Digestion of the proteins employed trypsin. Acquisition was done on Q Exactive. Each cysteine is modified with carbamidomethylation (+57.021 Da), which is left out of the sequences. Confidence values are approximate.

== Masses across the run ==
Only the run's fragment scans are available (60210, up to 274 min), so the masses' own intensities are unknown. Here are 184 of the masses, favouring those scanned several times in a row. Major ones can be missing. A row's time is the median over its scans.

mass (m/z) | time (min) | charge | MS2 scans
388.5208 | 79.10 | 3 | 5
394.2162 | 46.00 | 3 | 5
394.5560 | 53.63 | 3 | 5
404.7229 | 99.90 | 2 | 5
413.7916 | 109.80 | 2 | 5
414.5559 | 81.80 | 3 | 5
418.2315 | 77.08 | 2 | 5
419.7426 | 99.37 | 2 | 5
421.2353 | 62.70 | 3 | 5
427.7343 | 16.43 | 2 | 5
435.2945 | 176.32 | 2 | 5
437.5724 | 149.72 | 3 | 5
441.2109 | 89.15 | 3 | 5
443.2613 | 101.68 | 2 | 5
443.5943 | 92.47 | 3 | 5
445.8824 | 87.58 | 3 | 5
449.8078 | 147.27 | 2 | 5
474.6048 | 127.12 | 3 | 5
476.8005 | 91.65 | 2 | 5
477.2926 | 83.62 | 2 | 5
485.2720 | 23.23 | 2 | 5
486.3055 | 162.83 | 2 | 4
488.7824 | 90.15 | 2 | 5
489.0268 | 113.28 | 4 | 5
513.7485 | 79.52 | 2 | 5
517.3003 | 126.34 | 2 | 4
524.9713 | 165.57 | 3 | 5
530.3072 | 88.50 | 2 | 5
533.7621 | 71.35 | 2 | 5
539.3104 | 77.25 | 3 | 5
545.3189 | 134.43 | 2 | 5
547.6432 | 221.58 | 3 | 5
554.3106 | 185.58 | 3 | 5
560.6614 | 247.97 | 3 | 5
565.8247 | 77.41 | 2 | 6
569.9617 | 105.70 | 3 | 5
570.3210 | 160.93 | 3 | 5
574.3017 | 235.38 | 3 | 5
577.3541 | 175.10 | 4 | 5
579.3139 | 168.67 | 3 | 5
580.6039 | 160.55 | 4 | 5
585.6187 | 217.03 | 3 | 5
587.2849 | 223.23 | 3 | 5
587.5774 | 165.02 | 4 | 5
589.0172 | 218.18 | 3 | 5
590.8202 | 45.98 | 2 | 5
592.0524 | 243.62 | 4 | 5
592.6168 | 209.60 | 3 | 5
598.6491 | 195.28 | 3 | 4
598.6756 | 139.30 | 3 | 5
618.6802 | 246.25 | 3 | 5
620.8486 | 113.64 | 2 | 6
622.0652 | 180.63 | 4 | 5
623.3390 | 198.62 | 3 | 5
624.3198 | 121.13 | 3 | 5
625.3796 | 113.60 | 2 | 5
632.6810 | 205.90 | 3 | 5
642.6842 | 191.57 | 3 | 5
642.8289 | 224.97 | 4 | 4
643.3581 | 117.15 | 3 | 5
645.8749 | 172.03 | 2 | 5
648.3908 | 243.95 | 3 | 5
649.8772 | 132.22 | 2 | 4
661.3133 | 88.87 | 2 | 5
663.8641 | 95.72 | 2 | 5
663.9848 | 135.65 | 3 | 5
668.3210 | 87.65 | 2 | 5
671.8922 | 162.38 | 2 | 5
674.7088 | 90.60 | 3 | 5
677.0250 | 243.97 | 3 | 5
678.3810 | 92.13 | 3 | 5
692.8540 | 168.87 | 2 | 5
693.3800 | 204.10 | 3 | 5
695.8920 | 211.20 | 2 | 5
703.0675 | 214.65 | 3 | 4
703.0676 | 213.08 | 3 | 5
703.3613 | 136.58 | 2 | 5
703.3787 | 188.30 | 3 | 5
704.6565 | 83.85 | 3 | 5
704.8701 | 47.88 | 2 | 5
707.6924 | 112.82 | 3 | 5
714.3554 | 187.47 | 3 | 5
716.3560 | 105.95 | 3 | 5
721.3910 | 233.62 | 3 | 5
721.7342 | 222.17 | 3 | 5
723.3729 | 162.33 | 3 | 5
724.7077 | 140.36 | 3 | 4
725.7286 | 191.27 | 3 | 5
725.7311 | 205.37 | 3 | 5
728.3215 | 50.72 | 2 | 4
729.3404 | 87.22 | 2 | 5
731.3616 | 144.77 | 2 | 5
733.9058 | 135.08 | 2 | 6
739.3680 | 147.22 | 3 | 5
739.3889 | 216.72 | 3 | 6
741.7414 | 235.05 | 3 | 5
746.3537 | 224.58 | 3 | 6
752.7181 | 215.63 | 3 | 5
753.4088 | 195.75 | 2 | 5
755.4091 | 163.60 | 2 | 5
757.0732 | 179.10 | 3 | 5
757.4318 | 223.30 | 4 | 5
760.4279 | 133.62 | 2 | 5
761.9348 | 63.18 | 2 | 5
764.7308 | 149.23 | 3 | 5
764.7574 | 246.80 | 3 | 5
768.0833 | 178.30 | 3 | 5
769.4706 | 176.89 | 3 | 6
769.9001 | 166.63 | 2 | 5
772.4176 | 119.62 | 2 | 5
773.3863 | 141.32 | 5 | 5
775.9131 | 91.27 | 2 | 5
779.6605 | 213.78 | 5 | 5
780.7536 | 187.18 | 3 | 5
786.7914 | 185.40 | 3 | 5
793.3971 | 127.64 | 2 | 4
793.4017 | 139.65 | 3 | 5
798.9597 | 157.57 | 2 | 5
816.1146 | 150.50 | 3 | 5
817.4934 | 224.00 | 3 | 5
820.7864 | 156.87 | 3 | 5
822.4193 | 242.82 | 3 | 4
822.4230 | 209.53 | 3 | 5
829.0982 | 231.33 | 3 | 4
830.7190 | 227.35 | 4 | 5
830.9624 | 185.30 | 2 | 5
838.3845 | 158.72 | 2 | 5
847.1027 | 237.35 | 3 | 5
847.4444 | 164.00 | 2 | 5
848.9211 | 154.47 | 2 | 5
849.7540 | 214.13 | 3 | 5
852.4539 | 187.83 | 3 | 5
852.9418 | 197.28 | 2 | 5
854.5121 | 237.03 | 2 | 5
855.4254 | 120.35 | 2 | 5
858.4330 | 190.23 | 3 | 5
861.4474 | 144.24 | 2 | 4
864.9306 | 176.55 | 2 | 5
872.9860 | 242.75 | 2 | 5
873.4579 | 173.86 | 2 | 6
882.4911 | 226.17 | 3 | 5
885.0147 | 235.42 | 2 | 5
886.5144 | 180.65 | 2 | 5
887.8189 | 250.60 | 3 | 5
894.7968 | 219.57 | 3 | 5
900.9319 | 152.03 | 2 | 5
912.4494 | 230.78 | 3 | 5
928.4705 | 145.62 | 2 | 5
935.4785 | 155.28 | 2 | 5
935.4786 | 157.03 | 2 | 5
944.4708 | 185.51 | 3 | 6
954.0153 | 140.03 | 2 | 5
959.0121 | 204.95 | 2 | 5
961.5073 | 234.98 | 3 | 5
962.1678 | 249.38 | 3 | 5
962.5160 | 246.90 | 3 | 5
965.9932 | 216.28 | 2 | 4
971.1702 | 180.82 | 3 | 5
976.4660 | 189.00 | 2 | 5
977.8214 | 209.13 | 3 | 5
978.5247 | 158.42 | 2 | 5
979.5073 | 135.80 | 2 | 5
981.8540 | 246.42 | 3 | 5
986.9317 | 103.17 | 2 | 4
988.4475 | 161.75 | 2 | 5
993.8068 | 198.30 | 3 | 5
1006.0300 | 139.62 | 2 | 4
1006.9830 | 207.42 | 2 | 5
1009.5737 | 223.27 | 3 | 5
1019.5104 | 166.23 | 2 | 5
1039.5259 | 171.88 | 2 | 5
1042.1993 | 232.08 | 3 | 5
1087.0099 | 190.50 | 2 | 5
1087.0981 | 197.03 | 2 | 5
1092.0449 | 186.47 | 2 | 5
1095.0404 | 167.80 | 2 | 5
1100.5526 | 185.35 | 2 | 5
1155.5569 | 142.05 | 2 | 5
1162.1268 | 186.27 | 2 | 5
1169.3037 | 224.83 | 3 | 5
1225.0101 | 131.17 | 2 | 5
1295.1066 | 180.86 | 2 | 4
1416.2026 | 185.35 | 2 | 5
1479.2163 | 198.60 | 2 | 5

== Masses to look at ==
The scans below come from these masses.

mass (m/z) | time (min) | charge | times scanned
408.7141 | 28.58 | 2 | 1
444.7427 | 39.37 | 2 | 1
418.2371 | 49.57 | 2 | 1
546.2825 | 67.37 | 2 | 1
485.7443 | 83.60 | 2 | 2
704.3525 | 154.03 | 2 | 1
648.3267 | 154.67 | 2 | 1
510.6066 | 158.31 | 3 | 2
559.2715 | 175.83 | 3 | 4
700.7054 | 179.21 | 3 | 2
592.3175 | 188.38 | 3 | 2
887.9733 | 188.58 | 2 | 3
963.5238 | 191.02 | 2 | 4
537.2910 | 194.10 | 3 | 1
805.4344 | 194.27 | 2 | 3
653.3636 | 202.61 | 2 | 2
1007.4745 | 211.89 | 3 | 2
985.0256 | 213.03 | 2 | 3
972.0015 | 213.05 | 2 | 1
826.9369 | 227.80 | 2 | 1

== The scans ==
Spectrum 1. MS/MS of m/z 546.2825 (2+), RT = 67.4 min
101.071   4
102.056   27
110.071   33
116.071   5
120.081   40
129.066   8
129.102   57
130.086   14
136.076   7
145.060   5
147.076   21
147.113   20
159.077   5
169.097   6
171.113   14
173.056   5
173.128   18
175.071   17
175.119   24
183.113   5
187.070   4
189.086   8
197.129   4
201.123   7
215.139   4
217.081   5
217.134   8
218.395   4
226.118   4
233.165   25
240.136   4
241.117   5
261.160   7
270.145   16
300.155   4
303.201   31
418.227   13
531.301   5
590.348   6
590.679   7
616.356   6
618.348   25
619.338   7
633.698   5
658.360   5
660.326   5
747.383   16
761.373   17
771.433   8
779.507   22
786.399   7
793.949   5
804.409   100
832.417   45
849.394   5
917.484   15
Best candidate: SSLGESLDGVK - 99%
Peak annotations:
m/z 147.113: y(1)+
m/z 303.201: y(3)+
m/z 418.227: y(4)+
m/z 618.348: y(6)+
m/z 747.383: y(7)+
m/z 804.409: y(8)+
m/z 917.484: y(9)+
m/z 175.071: b(2)+
m/z 129.102: y(1)-H2O+
m/z 130.086: y(1)-NH3+
m/z 786.399: y(8)-H2O+
m/z 270.145: b(3)-H2O+
m/z 147.076: a(2)+
m/z 300.155: int LGE
m/z 102.056: immonium E

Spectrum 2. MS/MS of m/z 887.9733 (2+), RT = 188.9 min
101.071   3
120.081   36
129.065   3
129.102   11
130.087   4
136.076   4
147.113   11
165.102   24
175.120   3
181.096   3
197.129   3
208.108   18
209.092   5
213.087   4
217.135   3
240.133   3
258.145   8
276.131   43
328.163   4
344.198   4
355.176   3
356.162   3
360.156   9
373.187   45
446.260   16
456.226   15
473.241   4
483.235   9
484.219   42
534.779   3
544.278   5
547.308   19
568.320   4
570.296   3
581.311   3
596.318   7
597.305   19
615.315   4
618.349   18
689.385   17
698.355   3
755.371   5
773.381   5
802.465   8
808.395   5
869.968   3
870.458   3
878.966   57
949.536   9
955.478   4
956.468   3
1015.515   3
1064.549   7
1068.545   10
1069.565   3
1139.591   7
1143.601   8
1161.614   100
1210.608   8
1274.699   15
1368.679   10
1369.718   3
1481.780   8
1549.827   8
Best candidate: QPFQLPDFIAATGIEK - 99%
Peak annotations:
m/z 147.113: y(1)+
m/z 446.260: y(4)+
m/z 547.308: y(5)+
m/z 618.349: y(6)+
m/z 689.385: y(7)+
m/z 802.465: y(8)+
m/z 949.536: y(9)+
m/z 1161.614: y(11)+
m/z 581.311: y(11)++
m/z 1274.699: y(12)+
m/z 1549.827: y(14)+
m/z 373.187: b(3)+
m/z 129.102: y(1)-H2O+
m/z 130.087: y(1)-NH3+
m/z 258.145: y(2)-H2O+
m/z 1143.601: y(11)-H2O+
m/z 208.108: b(2)-H2O+
m/z 209.092: b(2)-NH3+
m/z 355.176: b(3)-H2O+
m/z 356.162: b(3)-NH3+
m/z 483.235: b(4)-H2O+
m/z 484.219: b(4)-NH3+
m/z 596.318: b(5)-H2O+
m/z 597.305: b(5)-NH3+
m/z 808.395: b(7)-H2O+
m/z 1068.545: b(9)-H2O+
m/z 1139.591: b(10)-H2O+
m/z 1481.780: b(14)-H2O+
m/z 101.071: a(1)+
m/z 878.966: parent-H2O++
m/z 213.087: int PD
m/z 360.156: int PDF
m/z 473.241: int LPDF
m/z 544.278: int PDFIA
m/z 615.315: int PDFIAA
m/z 698.355: int PFQLPD
m/z 120.081: immonium F

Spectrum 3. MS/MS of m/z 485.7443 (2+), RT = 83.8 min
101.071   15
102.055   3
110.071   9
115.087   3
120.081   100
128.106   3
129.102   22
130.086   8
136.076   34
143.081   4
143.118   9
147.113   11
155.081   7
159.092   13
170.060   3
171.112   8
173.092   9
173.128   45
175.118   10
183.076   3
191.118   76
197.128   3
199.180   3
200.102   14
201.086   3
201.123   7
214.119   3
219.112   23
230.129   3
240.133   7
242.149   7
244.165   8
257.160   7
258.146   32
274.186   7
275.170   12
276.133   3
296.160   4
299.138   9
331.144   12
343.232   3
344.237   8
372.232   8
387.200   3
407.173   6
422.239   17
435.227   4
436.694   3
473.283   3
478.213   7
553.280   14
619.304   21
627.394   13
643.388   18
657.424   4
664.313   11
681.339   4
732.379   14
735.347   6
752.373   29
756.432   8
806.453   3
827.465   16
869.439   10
Best candidate: AFAQMFQK - 99%
Peak annotations:
m/z 147.113: y(1)+
m/z 275.170: y(2)+
m/z 422.239: y(3)+
m/z 553.280: y(4)+
m/z 681.339: y(5)+
m/z 752.373: y(6)+
m/z 219.112: b(2)+
m/z 129.102: y(1)-H2O+
m/z 130.086: y(1)-NH3+
m/z 257.160: y(2)-H2O+
m/z 258.146: y(2)-NH3+
m/z 664.313: y(5)-NH3+
m/z 735.347: y(6)-NH3+
m/z 191.118: a(2)+
m/z 200.102: int AQ
m/z 276.133: int FQ
m/z 331.144: int AQM
m/z 407.173: int QMF
m/z 478.213: int FAQM
m/z 101.071: immonium Q
m/z 120.081: immonium F

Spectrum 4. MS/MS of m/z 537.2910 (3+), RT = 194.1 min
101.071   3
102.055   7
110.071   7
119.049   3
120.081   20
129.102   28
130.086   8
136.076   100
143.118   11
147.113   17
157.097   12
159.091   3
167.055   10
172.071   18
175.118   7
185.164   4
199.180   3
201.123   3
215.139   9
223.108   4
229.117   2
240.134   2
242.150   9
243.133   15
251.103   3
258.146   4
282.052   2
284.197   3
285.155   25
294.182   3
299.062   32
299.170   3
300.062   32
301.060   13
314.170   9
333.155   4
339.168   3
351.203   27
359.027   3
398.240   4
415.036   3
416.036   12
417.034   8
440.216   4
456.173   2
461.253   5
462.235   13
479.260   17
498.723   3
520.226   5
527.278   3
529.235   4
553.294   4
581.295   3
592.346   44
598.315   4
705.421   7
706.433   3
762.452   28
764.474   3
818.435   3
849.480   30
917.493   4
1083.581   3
Best candidate: NGILEAYSGILQGFK - 99%
Peak annotations:
m/z 147.113: y(1)+
m/z 294.182: y(2)+
m/z 351.203: y(3)+
m/z 479.260: y(4)+
m/z 240.134: y(4)++
m/z 592.346: y(5)+
m/z 705.421: y(6)+
m/z 762.452: y(7)+
m/z 849.480: y(8)+
m/z 1083.581: y(10)+
m/z 172.071: b(2)+
m/z 285.155: b(3)+
m/z 398.240: b(4)+
m/z 527.278: b(5)+
m/z 598.315: b(6)+
m/z 129.102: y(1)-H2O+
m/z 130.086: y(1)-NH3+
m/z 461.253: y(4)-H2O+
m/z 462.235: y(4)-NH3+
m/z 581.295: b(6)-NH3+
m/z 215.139: int LE-CO
m/z 223.108: int YS-CO
m/z 242.150: int LQ
m/z 243.133: int LE
m/z 251.103: int YS
m/z 258.146: int SGI
m/z 284.197: int GIL
m/z 299.170: int LQG
m/z 314.170: int LEA
m/z 333.155: int QGF
m/z 101.071: immonium Q
m/z 102.055: immonium E
m/z 120.081: immonium F
m/z 136.076: immonium Y

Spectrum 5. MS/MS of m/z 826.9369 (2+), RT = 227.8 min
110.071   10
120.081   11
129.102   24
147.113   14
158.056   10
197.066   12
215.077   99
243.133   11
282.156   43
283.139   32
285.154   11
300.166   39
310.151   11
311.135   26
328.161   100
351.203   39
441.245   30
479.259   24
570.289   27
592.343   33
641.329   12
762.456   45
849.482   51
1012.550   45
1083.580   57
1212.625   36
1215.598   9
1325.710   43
Relative to scan 4, this peptide measures about 43.01 Da heavier. Recurring here: that scan's y(1)+, y(3)+, y(4)+, y(5)+, y(7)+, y(8)+ and y(10)+. Moved by the same mass: scan 4's b(2)+ to 215.077, b(3)+ to 328.161, b(4)+ to 441.245, b(5)+ to 570.289, b(6)+ to 641.329.
Best candidate: (+43.01)-NGILEAYSGILQGFK - 80%; else another sequence or form - 20%
Peak annotations:
m/z 147.113: y(1)+
m/z 351.203: y(3)+
m/z 479.259: y(4)+
m/z 592.343: y(5)+
m/z 762.456: y(7)+
m/z 849.482: y(8)+
m/z 1012.550: y(9)+
m/z 1083.580: y(10)+
m/z 1212.625: y(11)+
m/z 1325.710: y(12)+
m/z 158.056: b(1)+
m/z 215.077: b(2)+
m/z 328.161: b(3)+
m/z 441.245: b(4)+
m/z 570.289: b(5)+
m/z 641.329: b(6)+
m/z 129.102: y(1)-H2O+
m/z 197.066: b(2)-H2O+
m/z 310.151: b(3)-H2O+
m/z 311.135: b(3)-NH3+
m/z 300.166: a(3)+
m/z 243.133: int LE
m/z 120.081: immonium F

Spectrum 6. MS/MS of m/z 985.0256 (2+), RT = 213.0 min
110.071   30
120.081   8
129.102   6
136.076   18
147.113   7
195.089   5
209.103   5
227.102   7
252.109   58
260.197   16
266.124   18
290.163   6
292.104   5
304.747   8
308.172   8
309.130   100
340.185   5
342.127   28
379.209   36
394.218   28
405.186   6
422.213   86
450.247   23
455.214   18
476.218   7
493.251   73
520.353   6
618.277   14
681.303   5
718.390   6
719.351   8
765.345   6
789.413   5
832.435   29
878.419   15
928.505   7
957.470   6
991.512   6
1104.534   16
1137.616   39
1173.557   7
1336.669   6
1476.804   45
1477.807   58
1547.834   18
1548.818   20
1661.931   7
Best candidate: (+43.01)-AHGLAPEIPEDLYFLIK - 85%; else another sequence or form - 15%
Peak annotations:
m/z 147.113: y(1)+
m/z 260.197: y(2)+
m/z 520.353: y(4)+
m/z 1137.616: y(9)+
m/z 1476.804: y(12)+
m/z 1547.834: y(13)+
m/z 252.109: b(2)+
m/z 309.130: b(3)+
m/z 422.213: b(4)+
m/z 493.251: b(5)+
m/z 719.351: b(7)+
m/z 832.435: b(8)+
m/z 1173.557: b(11)+
m/z 129.102: y(1)-H2O+
m/z 394.218: a(4)+
m/z 195.089: int HG
m/z 227.102: int PE
m/z 308.172: int HGL
m/z 340.185: int PEI
m/z 379.209: int HGLA
m/z 455.214: int IPED
m/z 618.277: int PEDLY
m/z 765.345: int PEDLYF
m/z 110.071: immonium H
m/z 120.081: immonium F
m/z 136.076: immonium Y
m/z 1477.807: y(12)+ M+1

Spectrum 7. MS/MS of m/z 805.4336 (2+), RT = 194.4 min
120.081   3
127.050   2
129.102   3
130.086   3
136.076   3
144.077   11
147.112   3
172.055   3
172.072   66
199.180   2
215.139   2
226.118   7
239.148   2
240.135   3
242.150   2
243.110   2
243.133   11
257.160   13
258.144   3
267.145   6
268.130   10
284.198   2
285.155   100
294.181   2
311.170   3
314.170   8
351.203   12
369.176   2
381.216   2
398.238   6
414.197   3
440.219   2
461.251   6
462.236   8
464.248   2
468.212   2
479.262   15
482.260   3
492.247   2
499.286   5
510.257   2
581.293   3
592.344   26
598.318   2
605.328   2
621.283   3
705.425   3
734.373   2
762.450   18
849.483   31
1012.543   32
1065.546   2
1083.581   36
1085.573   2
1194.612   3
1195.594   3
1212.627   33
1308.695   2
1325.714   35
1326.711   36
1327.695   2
Same neutral mass as scan 4, at another charge and at about the same time. Shared peaks include scan 4's y(2)+, y(3)+, y(4)+, y(5)+, y(6)+, y(7)+, y(8)+ and y(10)+.
Best candidate: NGILEAYSGILQGFK - 99%
Peak annotations:
m/z 147.112: y(1)+
m/z 294.181: y(2)+
m/z 351.203: y(3)+
m/z 479.262: y(4)+
m/z 592.344: y(5)+
m/z 705.425: y(6)+
m/z 762.450: y(7)+
m/z 849.483: y(8)+
m/z 1012.543: y(9)+
m/z 1083.581: y(10)+
m/z 1212.627: y(11)+
m/z 1325.714: y(12)+
m/z 172.072: b(2)+
m/z 285.155: b(3)+
m/z 398.238: b(4)+
m/z 598.318: b(6)+
m/z 129.102: y(1)-H2O+
m/z 130.086: y(1)-NH3+
m/z 461.251: y(4)-H2O+
m/z 462.236: y(4)-NH3+
m/z 1194.612: y(11)-H2O+
m/z 1195.594: y(11)-NH3+
m/z 267.145: b(3)-H2O+
m/z 268.130: b(3)-NH3+
m/z 381.216: b(4)-NH3+
m/z 510.257: b(5)-NH3+
m/z 581.293: b(6)-NH3+
m/z 144.077: a(2)+
m/z 257.160: a(3)+
m/z 215.139: int LE-CO
m/z 240.135: int SGI-H2O
m/z 242.150: int LQ
m/z 243.133: int LE
m/z 258.144: int SGI
m/z 284.198: int GIL
m/z 314.170: int LEA
m/z 120.081: immonium F
m/z 136.076: immonium Y
m/z 1326.711: y(12)+ M+1

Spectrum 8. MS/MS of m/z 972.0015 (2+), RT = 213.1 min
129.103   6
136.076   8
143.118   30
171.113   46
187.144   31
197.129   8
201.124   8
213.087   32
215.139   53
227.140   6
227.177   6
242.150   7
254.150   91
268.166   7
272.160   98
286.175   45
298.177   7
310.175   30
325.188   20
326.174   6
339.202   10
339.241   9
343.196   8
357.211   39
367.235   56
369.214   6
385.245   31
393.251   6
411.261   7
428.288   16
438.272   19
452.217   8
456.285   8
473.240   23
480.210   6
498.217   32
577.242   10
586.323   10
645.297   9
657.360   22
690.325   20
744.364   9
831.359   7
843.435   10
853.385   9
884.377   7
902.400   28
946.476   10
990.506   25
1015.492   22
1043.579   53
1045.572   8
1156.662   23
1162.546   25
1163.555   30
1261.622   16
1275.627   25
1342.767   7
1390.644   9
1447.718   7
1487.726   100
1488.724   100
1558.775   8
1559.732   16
Best candidate: AVTLAPDIGDFWALYYK - 99%
Peak annotations:
m/z 310.175: y(2)+
m/z 473.240: y(3)+
m/z 586.323: y(4)+
m/z 657.360: y(5)+
m/z 843.435: y(6)+
m/z 990.506: y(7)+
m/z 1162.546: y(9)+
m/z 1275.627: y(10)+
m/z 1487.726: y(12)+
m/z 744.364: y(12)++
m/z 1558.775: y(13)+
m/z 171.113: b(2)+
m/z 272.160: b(3)+
m/z 385.245: b(4)+
m/z 456.285: b(5)+
m/z 129.103: y(1)-H2O+
m/z 254.150: b(3)-H2O+
m/z 367.235: b(4)-H2O+
m/z 438.272: b(5)-H2O+
m/z 143.118: a(2)+
m/z 428.288: a(5)+
m/z 187.144: int TL-CO
m/z 197.129: int TL-H2O
m/z 201.124: int VT
m/z 213.087: int PD
m/z 215.139: int TL
m/z 268.166: int TLA-H2O
m/z 286.175: int TLA
m/z 326.174: int PDI
m/z 498.217: int PDIGD
m/z 136.076: immonium Y
m/z 1163.555: y(9)+ M+1
m/z 1488.724: y(12)+ M+1

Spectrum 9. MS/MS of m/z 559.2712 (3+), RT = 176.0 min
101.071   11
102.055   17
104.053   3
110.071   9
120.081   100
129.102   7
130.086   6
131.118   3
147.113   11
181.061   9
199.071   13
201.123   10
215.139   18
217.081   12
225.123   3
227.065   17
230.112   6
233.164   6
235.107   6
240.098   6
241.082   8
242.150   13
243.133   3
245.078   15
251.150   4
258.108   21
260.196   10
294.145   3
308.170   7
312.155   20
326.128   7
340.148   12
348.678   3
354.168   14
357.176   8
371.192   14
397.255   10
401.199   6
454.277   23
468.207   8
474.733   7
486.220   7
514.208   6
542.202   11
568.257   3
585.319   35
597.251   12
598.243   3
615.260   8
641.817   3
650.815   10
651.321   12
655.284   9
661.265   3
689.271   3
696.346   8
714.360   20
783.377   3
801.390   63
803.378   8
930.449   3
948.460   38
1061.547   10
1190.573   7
Best candidate: EDIQELFSEMGHLK - 99%
Peak annotations:
m/z 147.113: y(1)+
m/z 260.196: y(2)+
m/z 397.255: y(3)+
m/z 454.277: y(4)+
m/z 585.319: y(5)+
m/z 714.360: y(6)+
m/z 801.390: y(7)+
m/z 401.199: y(7)++
m/z 948.460: y(8)+
m/z 474.733: y(8)++
m/z 1061.547: y(9)+
m/z 1190.573: y(10)+
m/z 245.078: b(2)+
m/z 486.220: b(4)+
m/z 615.260: b(5)+
m/z 129.102: y(1)-H2O+
m/z 130.086: y(1)-NH3+
m/z 696.346: y(6)-H2O+
m/z 348.678: y(6)-H2O++
m/z 783.377: y(7)-H2O+
m/z 930.449: y(8)-H2O+
m/z 650.815: y(11)-H2O++
m/z 227.065: b(2)-H2O+
m/z 340.148: b(3)-H2O+
m/z 468.207: b(4)-H2O+
m/z 597.251: b(5)-H2O+
m/z 102.055: a(1)+
m/z 217.081: a(2)+
m/z 215.139: int EL-CO
m/z 225.123: int EL-H2O
m/z 230.112: int QE-CO
m/z 235.107: int FS
m/z 240.098: int QE-H2O
m/z 242.150: int IQ
m/z 243.133: int EL
m/z 251.150: int HL
m/z 258.108: int QE
m/z 308.170: int GHL
m/z 326.128: int MGH
m/z 357.176: int DIQ
m/z 371.192: int IQE
m/z 101.071: immonium Q
m/z 104.053: immonium M
m/z 110.071: immonium H
m/z 120.081: immonium F
m/z 651.321: y(11)-H2O++ M+1

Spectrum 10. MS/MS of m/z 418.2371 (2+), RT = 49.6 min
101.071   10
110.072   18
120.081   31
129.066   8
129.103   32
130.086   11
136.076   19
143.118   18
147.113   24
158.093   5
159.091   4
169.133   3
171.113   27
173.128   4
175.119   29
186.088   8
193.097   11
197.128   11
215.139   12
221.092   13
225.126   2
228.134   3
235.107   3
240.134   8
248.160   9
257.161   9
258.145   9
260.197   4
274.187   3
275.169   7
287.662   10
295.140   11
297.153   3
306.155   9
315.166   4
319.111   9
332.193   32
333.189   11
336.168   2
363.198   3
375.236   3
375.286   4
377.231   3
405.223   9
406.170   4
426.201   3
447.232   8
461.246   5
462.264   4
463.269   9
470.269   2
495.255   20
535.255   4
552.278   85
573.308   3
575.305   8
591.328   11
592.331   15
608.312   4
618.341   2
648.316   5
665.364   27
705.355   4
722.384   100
Best candidate: LGIGYGQK - 99%
Peak annotations:
m/z 147.113: y(1)+
m/z 275.169: y(2)+
m/z 332.193: y(3)+
m/z 495.255: y(4)+
m/z 552.278: y(5)+
m/z 665.364: y(6)+
m/z 722.384: y(7)+
m/z 171.113: b(2)+
m/z 129.103: y(1)-H2O+
m/z 130.086: y(1)-NH3+
m/z 257.161: y(2)-H2O+
m/z 258.145: y(2)-NH3+
m/z 315.166: y(3)-NH3+
m/z 535.255: y(5)-NH3+
m/z 705.355: y(7)-NH3+
m/z 143.118: a(2)+
m/z 158.093: int GQ-CO
m/z 186.088: int GQ
m/z 193.097: int GY-CO
m/z 221.092: int GY
m/z 228.134: int GIG
m/z 406.170: int GYGQ
m/z 101.071: immonium Q
m/z 136.076: immonium Y

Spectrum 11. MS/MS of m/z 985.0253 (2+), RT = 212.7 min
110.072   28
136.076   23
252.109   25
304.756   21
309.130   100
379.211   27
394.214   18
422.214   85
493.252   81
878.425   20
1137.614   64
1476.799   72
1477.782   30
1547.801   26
Best candidate: (+43.01)-AHGLAPEIPEDLYFLIK - 40%; else another sequence or form - 60%
Peak annotations:
m/z 1137.614: y(9)+
m/z 1476.799: y(12)+
m/z 252.109: b(2)+
m/z 309.130: b(3)+
m/z 422.214: b(4)+
m/z 493.252: b(5)+
m/z 379.211: int HGLA
m/z 110.072: immonium H
m/z 136.076: immonium Y

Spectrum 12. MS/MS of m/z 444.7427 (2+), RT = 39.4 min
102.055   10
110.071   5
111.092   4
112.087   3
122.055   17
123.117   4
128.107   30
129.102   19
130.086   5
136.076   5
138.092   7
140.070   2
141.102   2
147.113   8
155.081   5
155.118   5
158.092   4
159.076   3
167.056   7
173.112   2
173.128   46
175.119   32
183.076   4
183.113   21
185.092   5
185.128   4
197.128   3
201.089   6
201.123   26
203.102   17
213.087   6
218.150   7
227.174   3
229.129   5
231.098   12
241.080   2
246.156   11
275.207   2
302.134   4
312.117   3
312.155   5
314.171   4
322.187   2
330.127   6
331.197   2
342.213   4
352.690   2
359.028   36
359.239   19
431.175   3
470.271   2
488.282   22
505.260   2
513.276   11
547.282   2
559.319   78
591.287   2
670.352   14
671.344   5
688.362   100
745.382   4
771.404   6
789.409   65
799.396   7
Best candidate: VTEAELAR - 99%
Peak annotations:
m/z 175.119: y(1)+
m/z 246.156: y(2)+
m/z 359.239: y(3)+
m/z 488.282: y(4)+
m/z 559.319: y(5)+
m/z 688.362: y(6)+
m/z 789.409: y(7)+
m/z 201.123: b(2)+
m/z 158.092: y(1)-NH3+
m/z 229.129: y(2)-NH3+
m/z 342.213: y(3)-NH3+
m/z 470.271: y(4)-H2O+
m/z 670.352: y(6)-H2O+
m/z 771.404: y(7)-H2O+
m/z 183.113: b(2)-H2O+
m/z 312.155: b(3)-H2O+
m/z 173.128: a(2)+
m/z 185.128: int LA
m/z 203.102: int TE-CO
m/z 213.087: int TE-H2O
m/z 231.098: int TE
m/z 302.134: int TEA
m/z 312.117: int EAE-H2O
m/z 314.171: int AEL
m/z 330.127: int EAE
m/z 431.175: int TEAE
m/z 102.055: immonium E
m/z 112.087: immonium R-NH3

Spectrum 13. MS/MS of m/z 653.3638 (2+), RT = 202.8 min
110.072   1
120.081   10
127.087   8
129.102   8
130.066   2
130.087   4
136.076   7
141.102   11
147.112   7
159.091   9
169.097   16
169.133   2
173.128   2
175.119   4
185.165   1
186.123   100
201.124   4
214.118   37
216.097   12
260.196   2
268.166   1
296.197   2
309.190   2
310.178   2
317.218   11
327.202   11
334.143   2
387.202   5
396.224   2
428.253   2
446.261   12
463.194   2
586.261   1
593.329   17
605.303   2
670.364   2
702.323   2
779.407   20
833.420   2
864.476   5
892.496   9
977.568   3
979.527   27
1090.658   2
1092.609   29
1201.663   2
Best candidate: unidentified

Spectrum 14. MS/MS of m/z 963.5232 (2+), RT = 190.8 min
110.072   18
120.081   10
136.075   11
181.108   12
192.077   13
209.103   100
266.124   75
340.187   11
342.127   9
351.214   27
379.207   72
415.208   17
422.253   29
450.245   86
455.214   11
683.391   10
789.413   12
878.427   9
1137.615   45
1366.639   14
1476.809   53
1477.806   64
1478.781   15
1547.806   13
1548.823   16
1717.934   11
Relative to scan 6, the neutral mass is about 43.00 Da lighter. Recurring here: scan 6's y(9)+ and y(12)+. Shifted by that mass: scan 6's b(2)+ to 209.103, b(3)+ to 266.124, b(4)+ to 379.207, b(5)+ to 450.245, b(8)+ to 789.413.
Best candidate: AHGLAPEIPEDLYFLIK - 90%
Peak annotations:
m/z 1137.615: y(9)+
m/z 1476.809: y(12)+
m/z 1717.934: y(15)+
m/z 209.103: b(2)+
m/z 266.124: b(3)+
m/z 379.207: b(4)+
m/z 450.245: b(5)+
m/z 789.413: b(8)+
m/z 181.108: a(2)+
m/z 351.214: a(4)+
m/z 422.253: a(5)+
m/z 340.187: int PEI
m/z 342.127: int PED
m/z 455.214: int IPED
m/z 110.072: immonium H
m/z 120.081: immonium F
m/z 136.075: immonium Y
m/z 1477.806: y(12)+ M+1

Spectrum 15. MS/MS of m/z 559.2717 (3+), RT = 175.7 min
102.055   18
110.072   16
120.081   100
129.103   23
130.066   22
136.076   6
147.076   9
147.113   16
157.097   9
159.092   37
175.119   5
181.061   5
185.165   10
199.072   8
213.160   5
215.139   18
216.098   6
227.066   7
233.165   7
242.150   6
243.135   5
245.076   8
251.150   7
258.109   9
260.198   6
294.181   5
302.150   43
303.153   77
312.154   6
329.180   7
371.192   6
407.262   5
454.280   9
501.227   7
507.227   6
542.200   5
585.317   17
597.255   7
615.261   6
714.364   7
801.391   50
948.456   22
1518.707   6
The same precursor as scan 9 and at about the same time. Shared peaks include scan 9's b(5)+, y(1)+, y(2)+, y(4)+, y(5)+, y(6)+, y(7)+ and y(8)+.
Best candidate: EDIQELFSEMGHLK - 99%
Peak annotations:
m/z 147.113: y(1)+
m/z 260.198: y(2)+
m/z 454.280: y(4)+
m/z 585.317: y(5)+
m/z 714.364: y(6)+
m/z 801.391: y(7)+
m/z 948.456: y(8)+
m/z 245.076: b(2)+
m/z 615.261: b(5)+
m/z 129.103: y(1)-H2O+
m/z 227.066: b(2)-H2O+
m/z 597.255: b(5)-H2O+
m/z 102.055: a(1)+
m/z 215.139: int EL-CO
m/z 242.150: int IQ
m/z 243.135: int EL
m/z 251.150: int HL
m/z 258.109: int QE
m/z 371.192: int IQE
m/z 110.072: immonium H
m/z 120.081: immonium F

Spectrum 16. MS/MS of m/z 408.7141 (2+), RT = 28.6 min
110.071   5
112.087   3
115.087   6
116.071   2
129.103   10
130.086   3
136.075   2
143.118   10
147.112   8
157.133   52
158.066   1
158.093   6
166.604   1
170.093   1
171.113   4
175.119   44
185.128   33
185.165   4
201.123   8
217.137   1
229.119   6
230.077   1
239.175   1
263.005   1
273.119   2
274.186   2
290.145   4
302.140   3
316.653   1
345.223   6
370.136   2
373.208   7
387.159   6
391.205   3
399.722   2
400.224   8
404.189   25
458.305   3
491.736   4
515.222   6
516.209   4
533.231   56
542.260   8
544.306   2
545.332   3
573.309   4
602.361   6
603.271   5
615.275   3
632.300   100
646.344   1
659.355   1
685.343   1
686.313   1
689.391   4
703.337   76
Best candidate: LAVENDR - 99%
Peak annotations:
m/z 175.119: y(1)+
m/z 290.145: y(2)+
m/z 404.189: y(3)+
m/z 533.231: y(4)+
m/z 632.300: y(5)+
m/z 316.653: y(5)++
m/z 703.337: y(6)+
m/z 185.128: b(2)+
m/z 158.093: y(1)-NH3+
m/z 273.119: y(2)-NH3+
m/z 387.159: y(3)-NH3+
m/z 515.222: y(4)-H2O+
m/z 516.209: y(4)-NH3+
m/z 615.275: y(5)-NH3+
m/z 686.313: y(6)-NH3+
m/z 157.133: a(2)+
m/z 143.118: int AV-CO
m/z 171.113: int AV
m/z 201.123: int VE-CO
m/z 229.119: int VE
m/z 230.077: int ND
m/z 112.087: immonium R-NH3
Looks chimeric with: QSGSLAVR (2+), giving y(2)+ 274.186, y(3)+ 345.223, y(4)+ 458.305, y(6)+ 602.361, y(7)+ 689.391

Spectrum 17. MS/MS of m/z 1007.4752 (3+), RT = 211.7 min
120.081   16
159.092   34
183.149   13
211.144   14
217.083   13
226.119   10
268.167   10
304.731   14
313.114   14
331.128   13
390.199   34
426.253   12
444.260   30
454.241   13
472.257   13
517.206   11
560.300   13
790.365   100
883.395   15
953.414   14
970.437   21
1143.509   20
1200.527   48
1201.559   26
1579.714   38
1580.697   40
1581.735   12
Best candidate: DIN(+0.98)WPLGWPVGGFPGPQGPYYCGIGADK with an M+1 precursor - 90%
Peak annotations:
m/z 390.199: y(4)+
m/z 560.300: y(6)+
m/z 883.395: y(8)+
m/z 1143.509: y(10)+
m/z 1200.527: y(11)+
m/z 1579.714: y(15)+
m/z 790.365: y(15)++
m/z 970.437: y(19)++
m/z 183.149: int PL-CO
m/z 211.144: int PL
m/z 226.119: int PQ
m/z 268.167: int PLG
m/z 454.241: int WPLG
m/z 120.081: immonium F
m/z 159.092: immonium W

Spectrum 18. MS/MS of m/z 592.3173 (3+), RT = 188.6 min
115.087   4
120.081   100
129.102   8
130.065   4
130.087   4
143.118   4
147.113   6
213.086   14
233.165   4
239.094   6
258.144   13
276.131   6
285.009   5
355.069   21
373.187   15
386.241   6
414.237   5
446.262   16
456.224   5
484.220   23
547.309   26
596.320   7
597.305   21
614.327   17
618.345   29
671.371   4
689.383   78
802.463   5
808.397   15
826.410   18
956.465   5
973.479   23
Same neutral mass as scan 2, in a different charge state and at about the same time. The peaks in common include that scan's b(3)+, y(1)+, y(4)+, y(5)+, y(6)+, y(7)+ and y(8)+.
Best candidate: QPFQLPDFIAATGIEK - 99%
Peak annotations:
m/z 147.113: y(1)+
m/z 446.262: y(4)+
m/z 547.309: y(5)+
m/z 618.345: y(6)+
m/z 689.383: y(7)+
m/z 802.463: y(8)+
m/z 373.187: b(3)+
m/z 614.327: b(5)+
m/z 826.410: b(7)+
m/z 973.479: b(8)+
m/z 129.102: y(1)-H2O+
m/z 130.087: y(1)-NH3+
m/z 258.144: y(2)-H2O+
m/z 671.371: y(7)-H2O+
m/z 484.220: b(4)-NH3+
m/z 596.320: b(5)-H2O+
m/z 597.305: b(5)-NH3+
m/z 808.397: b(7)-H2O+
m/z 213.086: int PD
m/z 120.081: immonium F

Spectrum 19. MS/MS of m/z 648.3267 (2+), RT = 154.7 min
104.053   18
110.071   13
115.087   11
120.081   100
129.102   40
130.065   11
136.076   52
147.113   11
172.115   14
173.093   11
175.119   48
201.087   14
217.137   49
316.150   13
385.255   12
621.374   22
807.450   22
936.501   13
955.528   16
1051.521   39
Best candidate: unknown

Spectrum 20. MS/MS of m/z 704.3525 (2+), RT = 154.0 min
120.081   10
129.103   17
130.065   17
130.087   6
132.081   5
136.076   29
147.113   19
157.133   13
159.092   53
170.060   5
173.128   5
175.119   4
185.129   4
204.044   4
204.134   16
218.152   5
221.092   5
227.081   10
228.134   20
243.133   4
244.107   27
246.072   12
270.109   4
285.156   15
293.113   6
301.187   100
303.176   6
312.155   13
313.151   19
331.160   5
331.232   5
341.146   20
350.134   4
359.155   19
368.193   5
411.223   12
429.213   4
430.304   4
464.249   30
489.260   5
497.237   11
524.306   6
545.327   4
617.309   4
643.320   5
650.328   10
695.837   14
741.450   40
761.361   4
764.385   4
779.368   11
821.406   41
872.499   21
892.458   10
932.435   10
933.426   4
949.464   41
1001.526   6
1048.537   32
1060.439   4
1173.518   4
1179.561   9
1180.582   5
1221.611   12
Best candidate: WGYEMPVDVLAK - 99%
Peak annotations:
m/z 147.113: y(1)+
m/z 218.152: y(2)+
m/z 331.232: y(3)+
m/z 430.304: y(4)+
m/z 545.327: y(5)+
m/z 741.450: y(7)+
m/z 872.499: y(8)+
m/z 1001.526: y(9)+
m/z 1221.611: y(11)+
m/z 244.107: b(2)+
m/z 129.103: y(1)-H2O+
m/z 130.087: y(1)-NH3+
m/z 695.837: parent-NH3++
m/z 312.155: int PVD
m/z 350.134: int GYE
m/z 411.223: int PVDV
m/z 524.306: int PVDVL
m/z 136.076: immonium Y
m/z 159.092: immonium W

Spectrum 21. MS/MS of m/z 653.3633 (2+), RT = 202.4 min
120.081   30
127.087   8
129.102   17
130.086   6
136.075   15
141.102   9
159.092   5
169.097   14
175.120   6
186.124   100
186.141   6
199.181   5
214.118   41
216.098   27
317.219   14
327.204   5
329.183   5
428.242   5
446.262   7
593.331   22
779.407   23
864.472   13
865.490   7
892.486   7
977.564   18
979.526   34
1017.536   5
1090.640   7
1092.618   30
Best candidate: not identified

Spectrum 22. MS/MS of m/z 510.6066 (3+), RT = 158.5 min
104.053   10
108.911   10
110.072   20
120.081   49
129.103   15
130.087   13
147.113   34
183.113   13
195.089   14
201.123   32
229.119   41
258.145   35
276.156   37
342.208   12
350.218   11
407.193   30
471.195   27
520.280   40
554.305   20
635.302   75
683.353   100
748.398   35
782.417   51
Best candidate: VIHGFEVLDLMEK - 50%; else VIHGFEVLDIMEK - 50%
Peak annotations, taking the likeliest candidate:
m/z 147.113: y(1)+
m/z 276.156: y(2)+
m/z 407.193: y(3)+
m/z 520.280: y(4)+
m/z 635.302: y(5)+
m/z 748.398: y(6)+
m/z 350.218: b(3)+
m/z 554.305: b(5)+
m/z 683.353: b(6)+
m/z 782.417: b(7)+
m/z 129.103: y(1)-H2O+
m/z 130.087: y(1)-NH3+
m/z 258.145: y(2)-H2O+
m/z 195.089: int HG
m/z 201.123: int EV-CO
m/z 229.119: int EV
m/z 471.195: int HGFE
m/z 104.053: immonium M
m/z 110.072: immonium H
m/z 120.081: immonium F

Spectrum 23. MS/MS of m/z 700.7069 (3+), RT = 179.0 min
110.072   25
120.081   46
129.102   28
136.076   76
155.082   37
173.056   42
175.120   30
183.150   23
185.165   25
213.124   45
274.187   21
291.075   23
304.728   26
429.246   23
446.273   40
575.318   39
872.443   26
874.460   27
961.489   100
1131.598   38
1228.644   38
Best candidate: VIGGEMTAIPGISDAIEGTIR - 90%
Peak annotations:
m/z 175.120: y(1)+
m/z 446.273: y(4)+
m/z 575.318: y(5)+
m/z 874.460: y(8)+
m/z 961.489: y(9)+
m/z 1131.598: y(11)+
m/z 1228.644: y(12)+
m/z 872.443: b(9)+
m/z 429.246: y(4)-NH3+
m/z 185.165: a(2)+
m/z 155.082: int PG

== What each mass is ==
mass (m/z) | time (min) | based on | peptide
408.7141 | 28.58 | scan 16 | LAVENDR
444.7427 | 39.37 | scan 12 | VTEAELAR
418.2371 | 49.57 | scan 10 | LGIGYGQK
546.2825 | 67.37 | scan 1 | SSLGESLDGVK
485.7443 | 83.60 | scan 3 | AFAQMFQK
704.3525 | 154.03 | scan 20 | WGYEMPVDVLAK
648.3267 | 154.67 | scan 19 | unknown
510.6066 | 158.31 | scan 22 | VIHGFEVLDLMEK (I or L uncertain)
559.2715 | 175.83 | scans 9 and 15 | EDIQELFSEMGHLK
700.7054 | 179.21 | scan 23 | VIGGEMTAIPGISDAIEGTIR
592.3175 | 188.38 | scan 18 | QPFQLPDFIAATGIEK
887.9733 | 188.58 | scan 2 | QPFQLPDFIAATGIEK
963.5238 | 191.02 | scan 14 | AHGLAPEIPEDLYFLIK
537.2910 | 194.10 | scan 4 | NGILEAYSGILQGFK
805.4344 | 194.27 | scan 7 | NGILEAYSGILQGFK
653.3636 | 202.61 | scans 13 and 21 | unknown
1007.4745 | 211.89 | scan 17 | DIN(+0.98)WPLGWPVGGFPGPQGPYYCGIGADK with an M+1 precursor
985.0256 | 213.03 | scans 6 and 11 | (+43.01)-AHGLAPEIPEDLYFLIK
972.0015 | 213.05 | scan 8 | AVTLAPDIGDFWALYYK
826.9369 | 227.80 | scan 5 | (+43.01)-NGILEAYSGILQGFK (uncertain)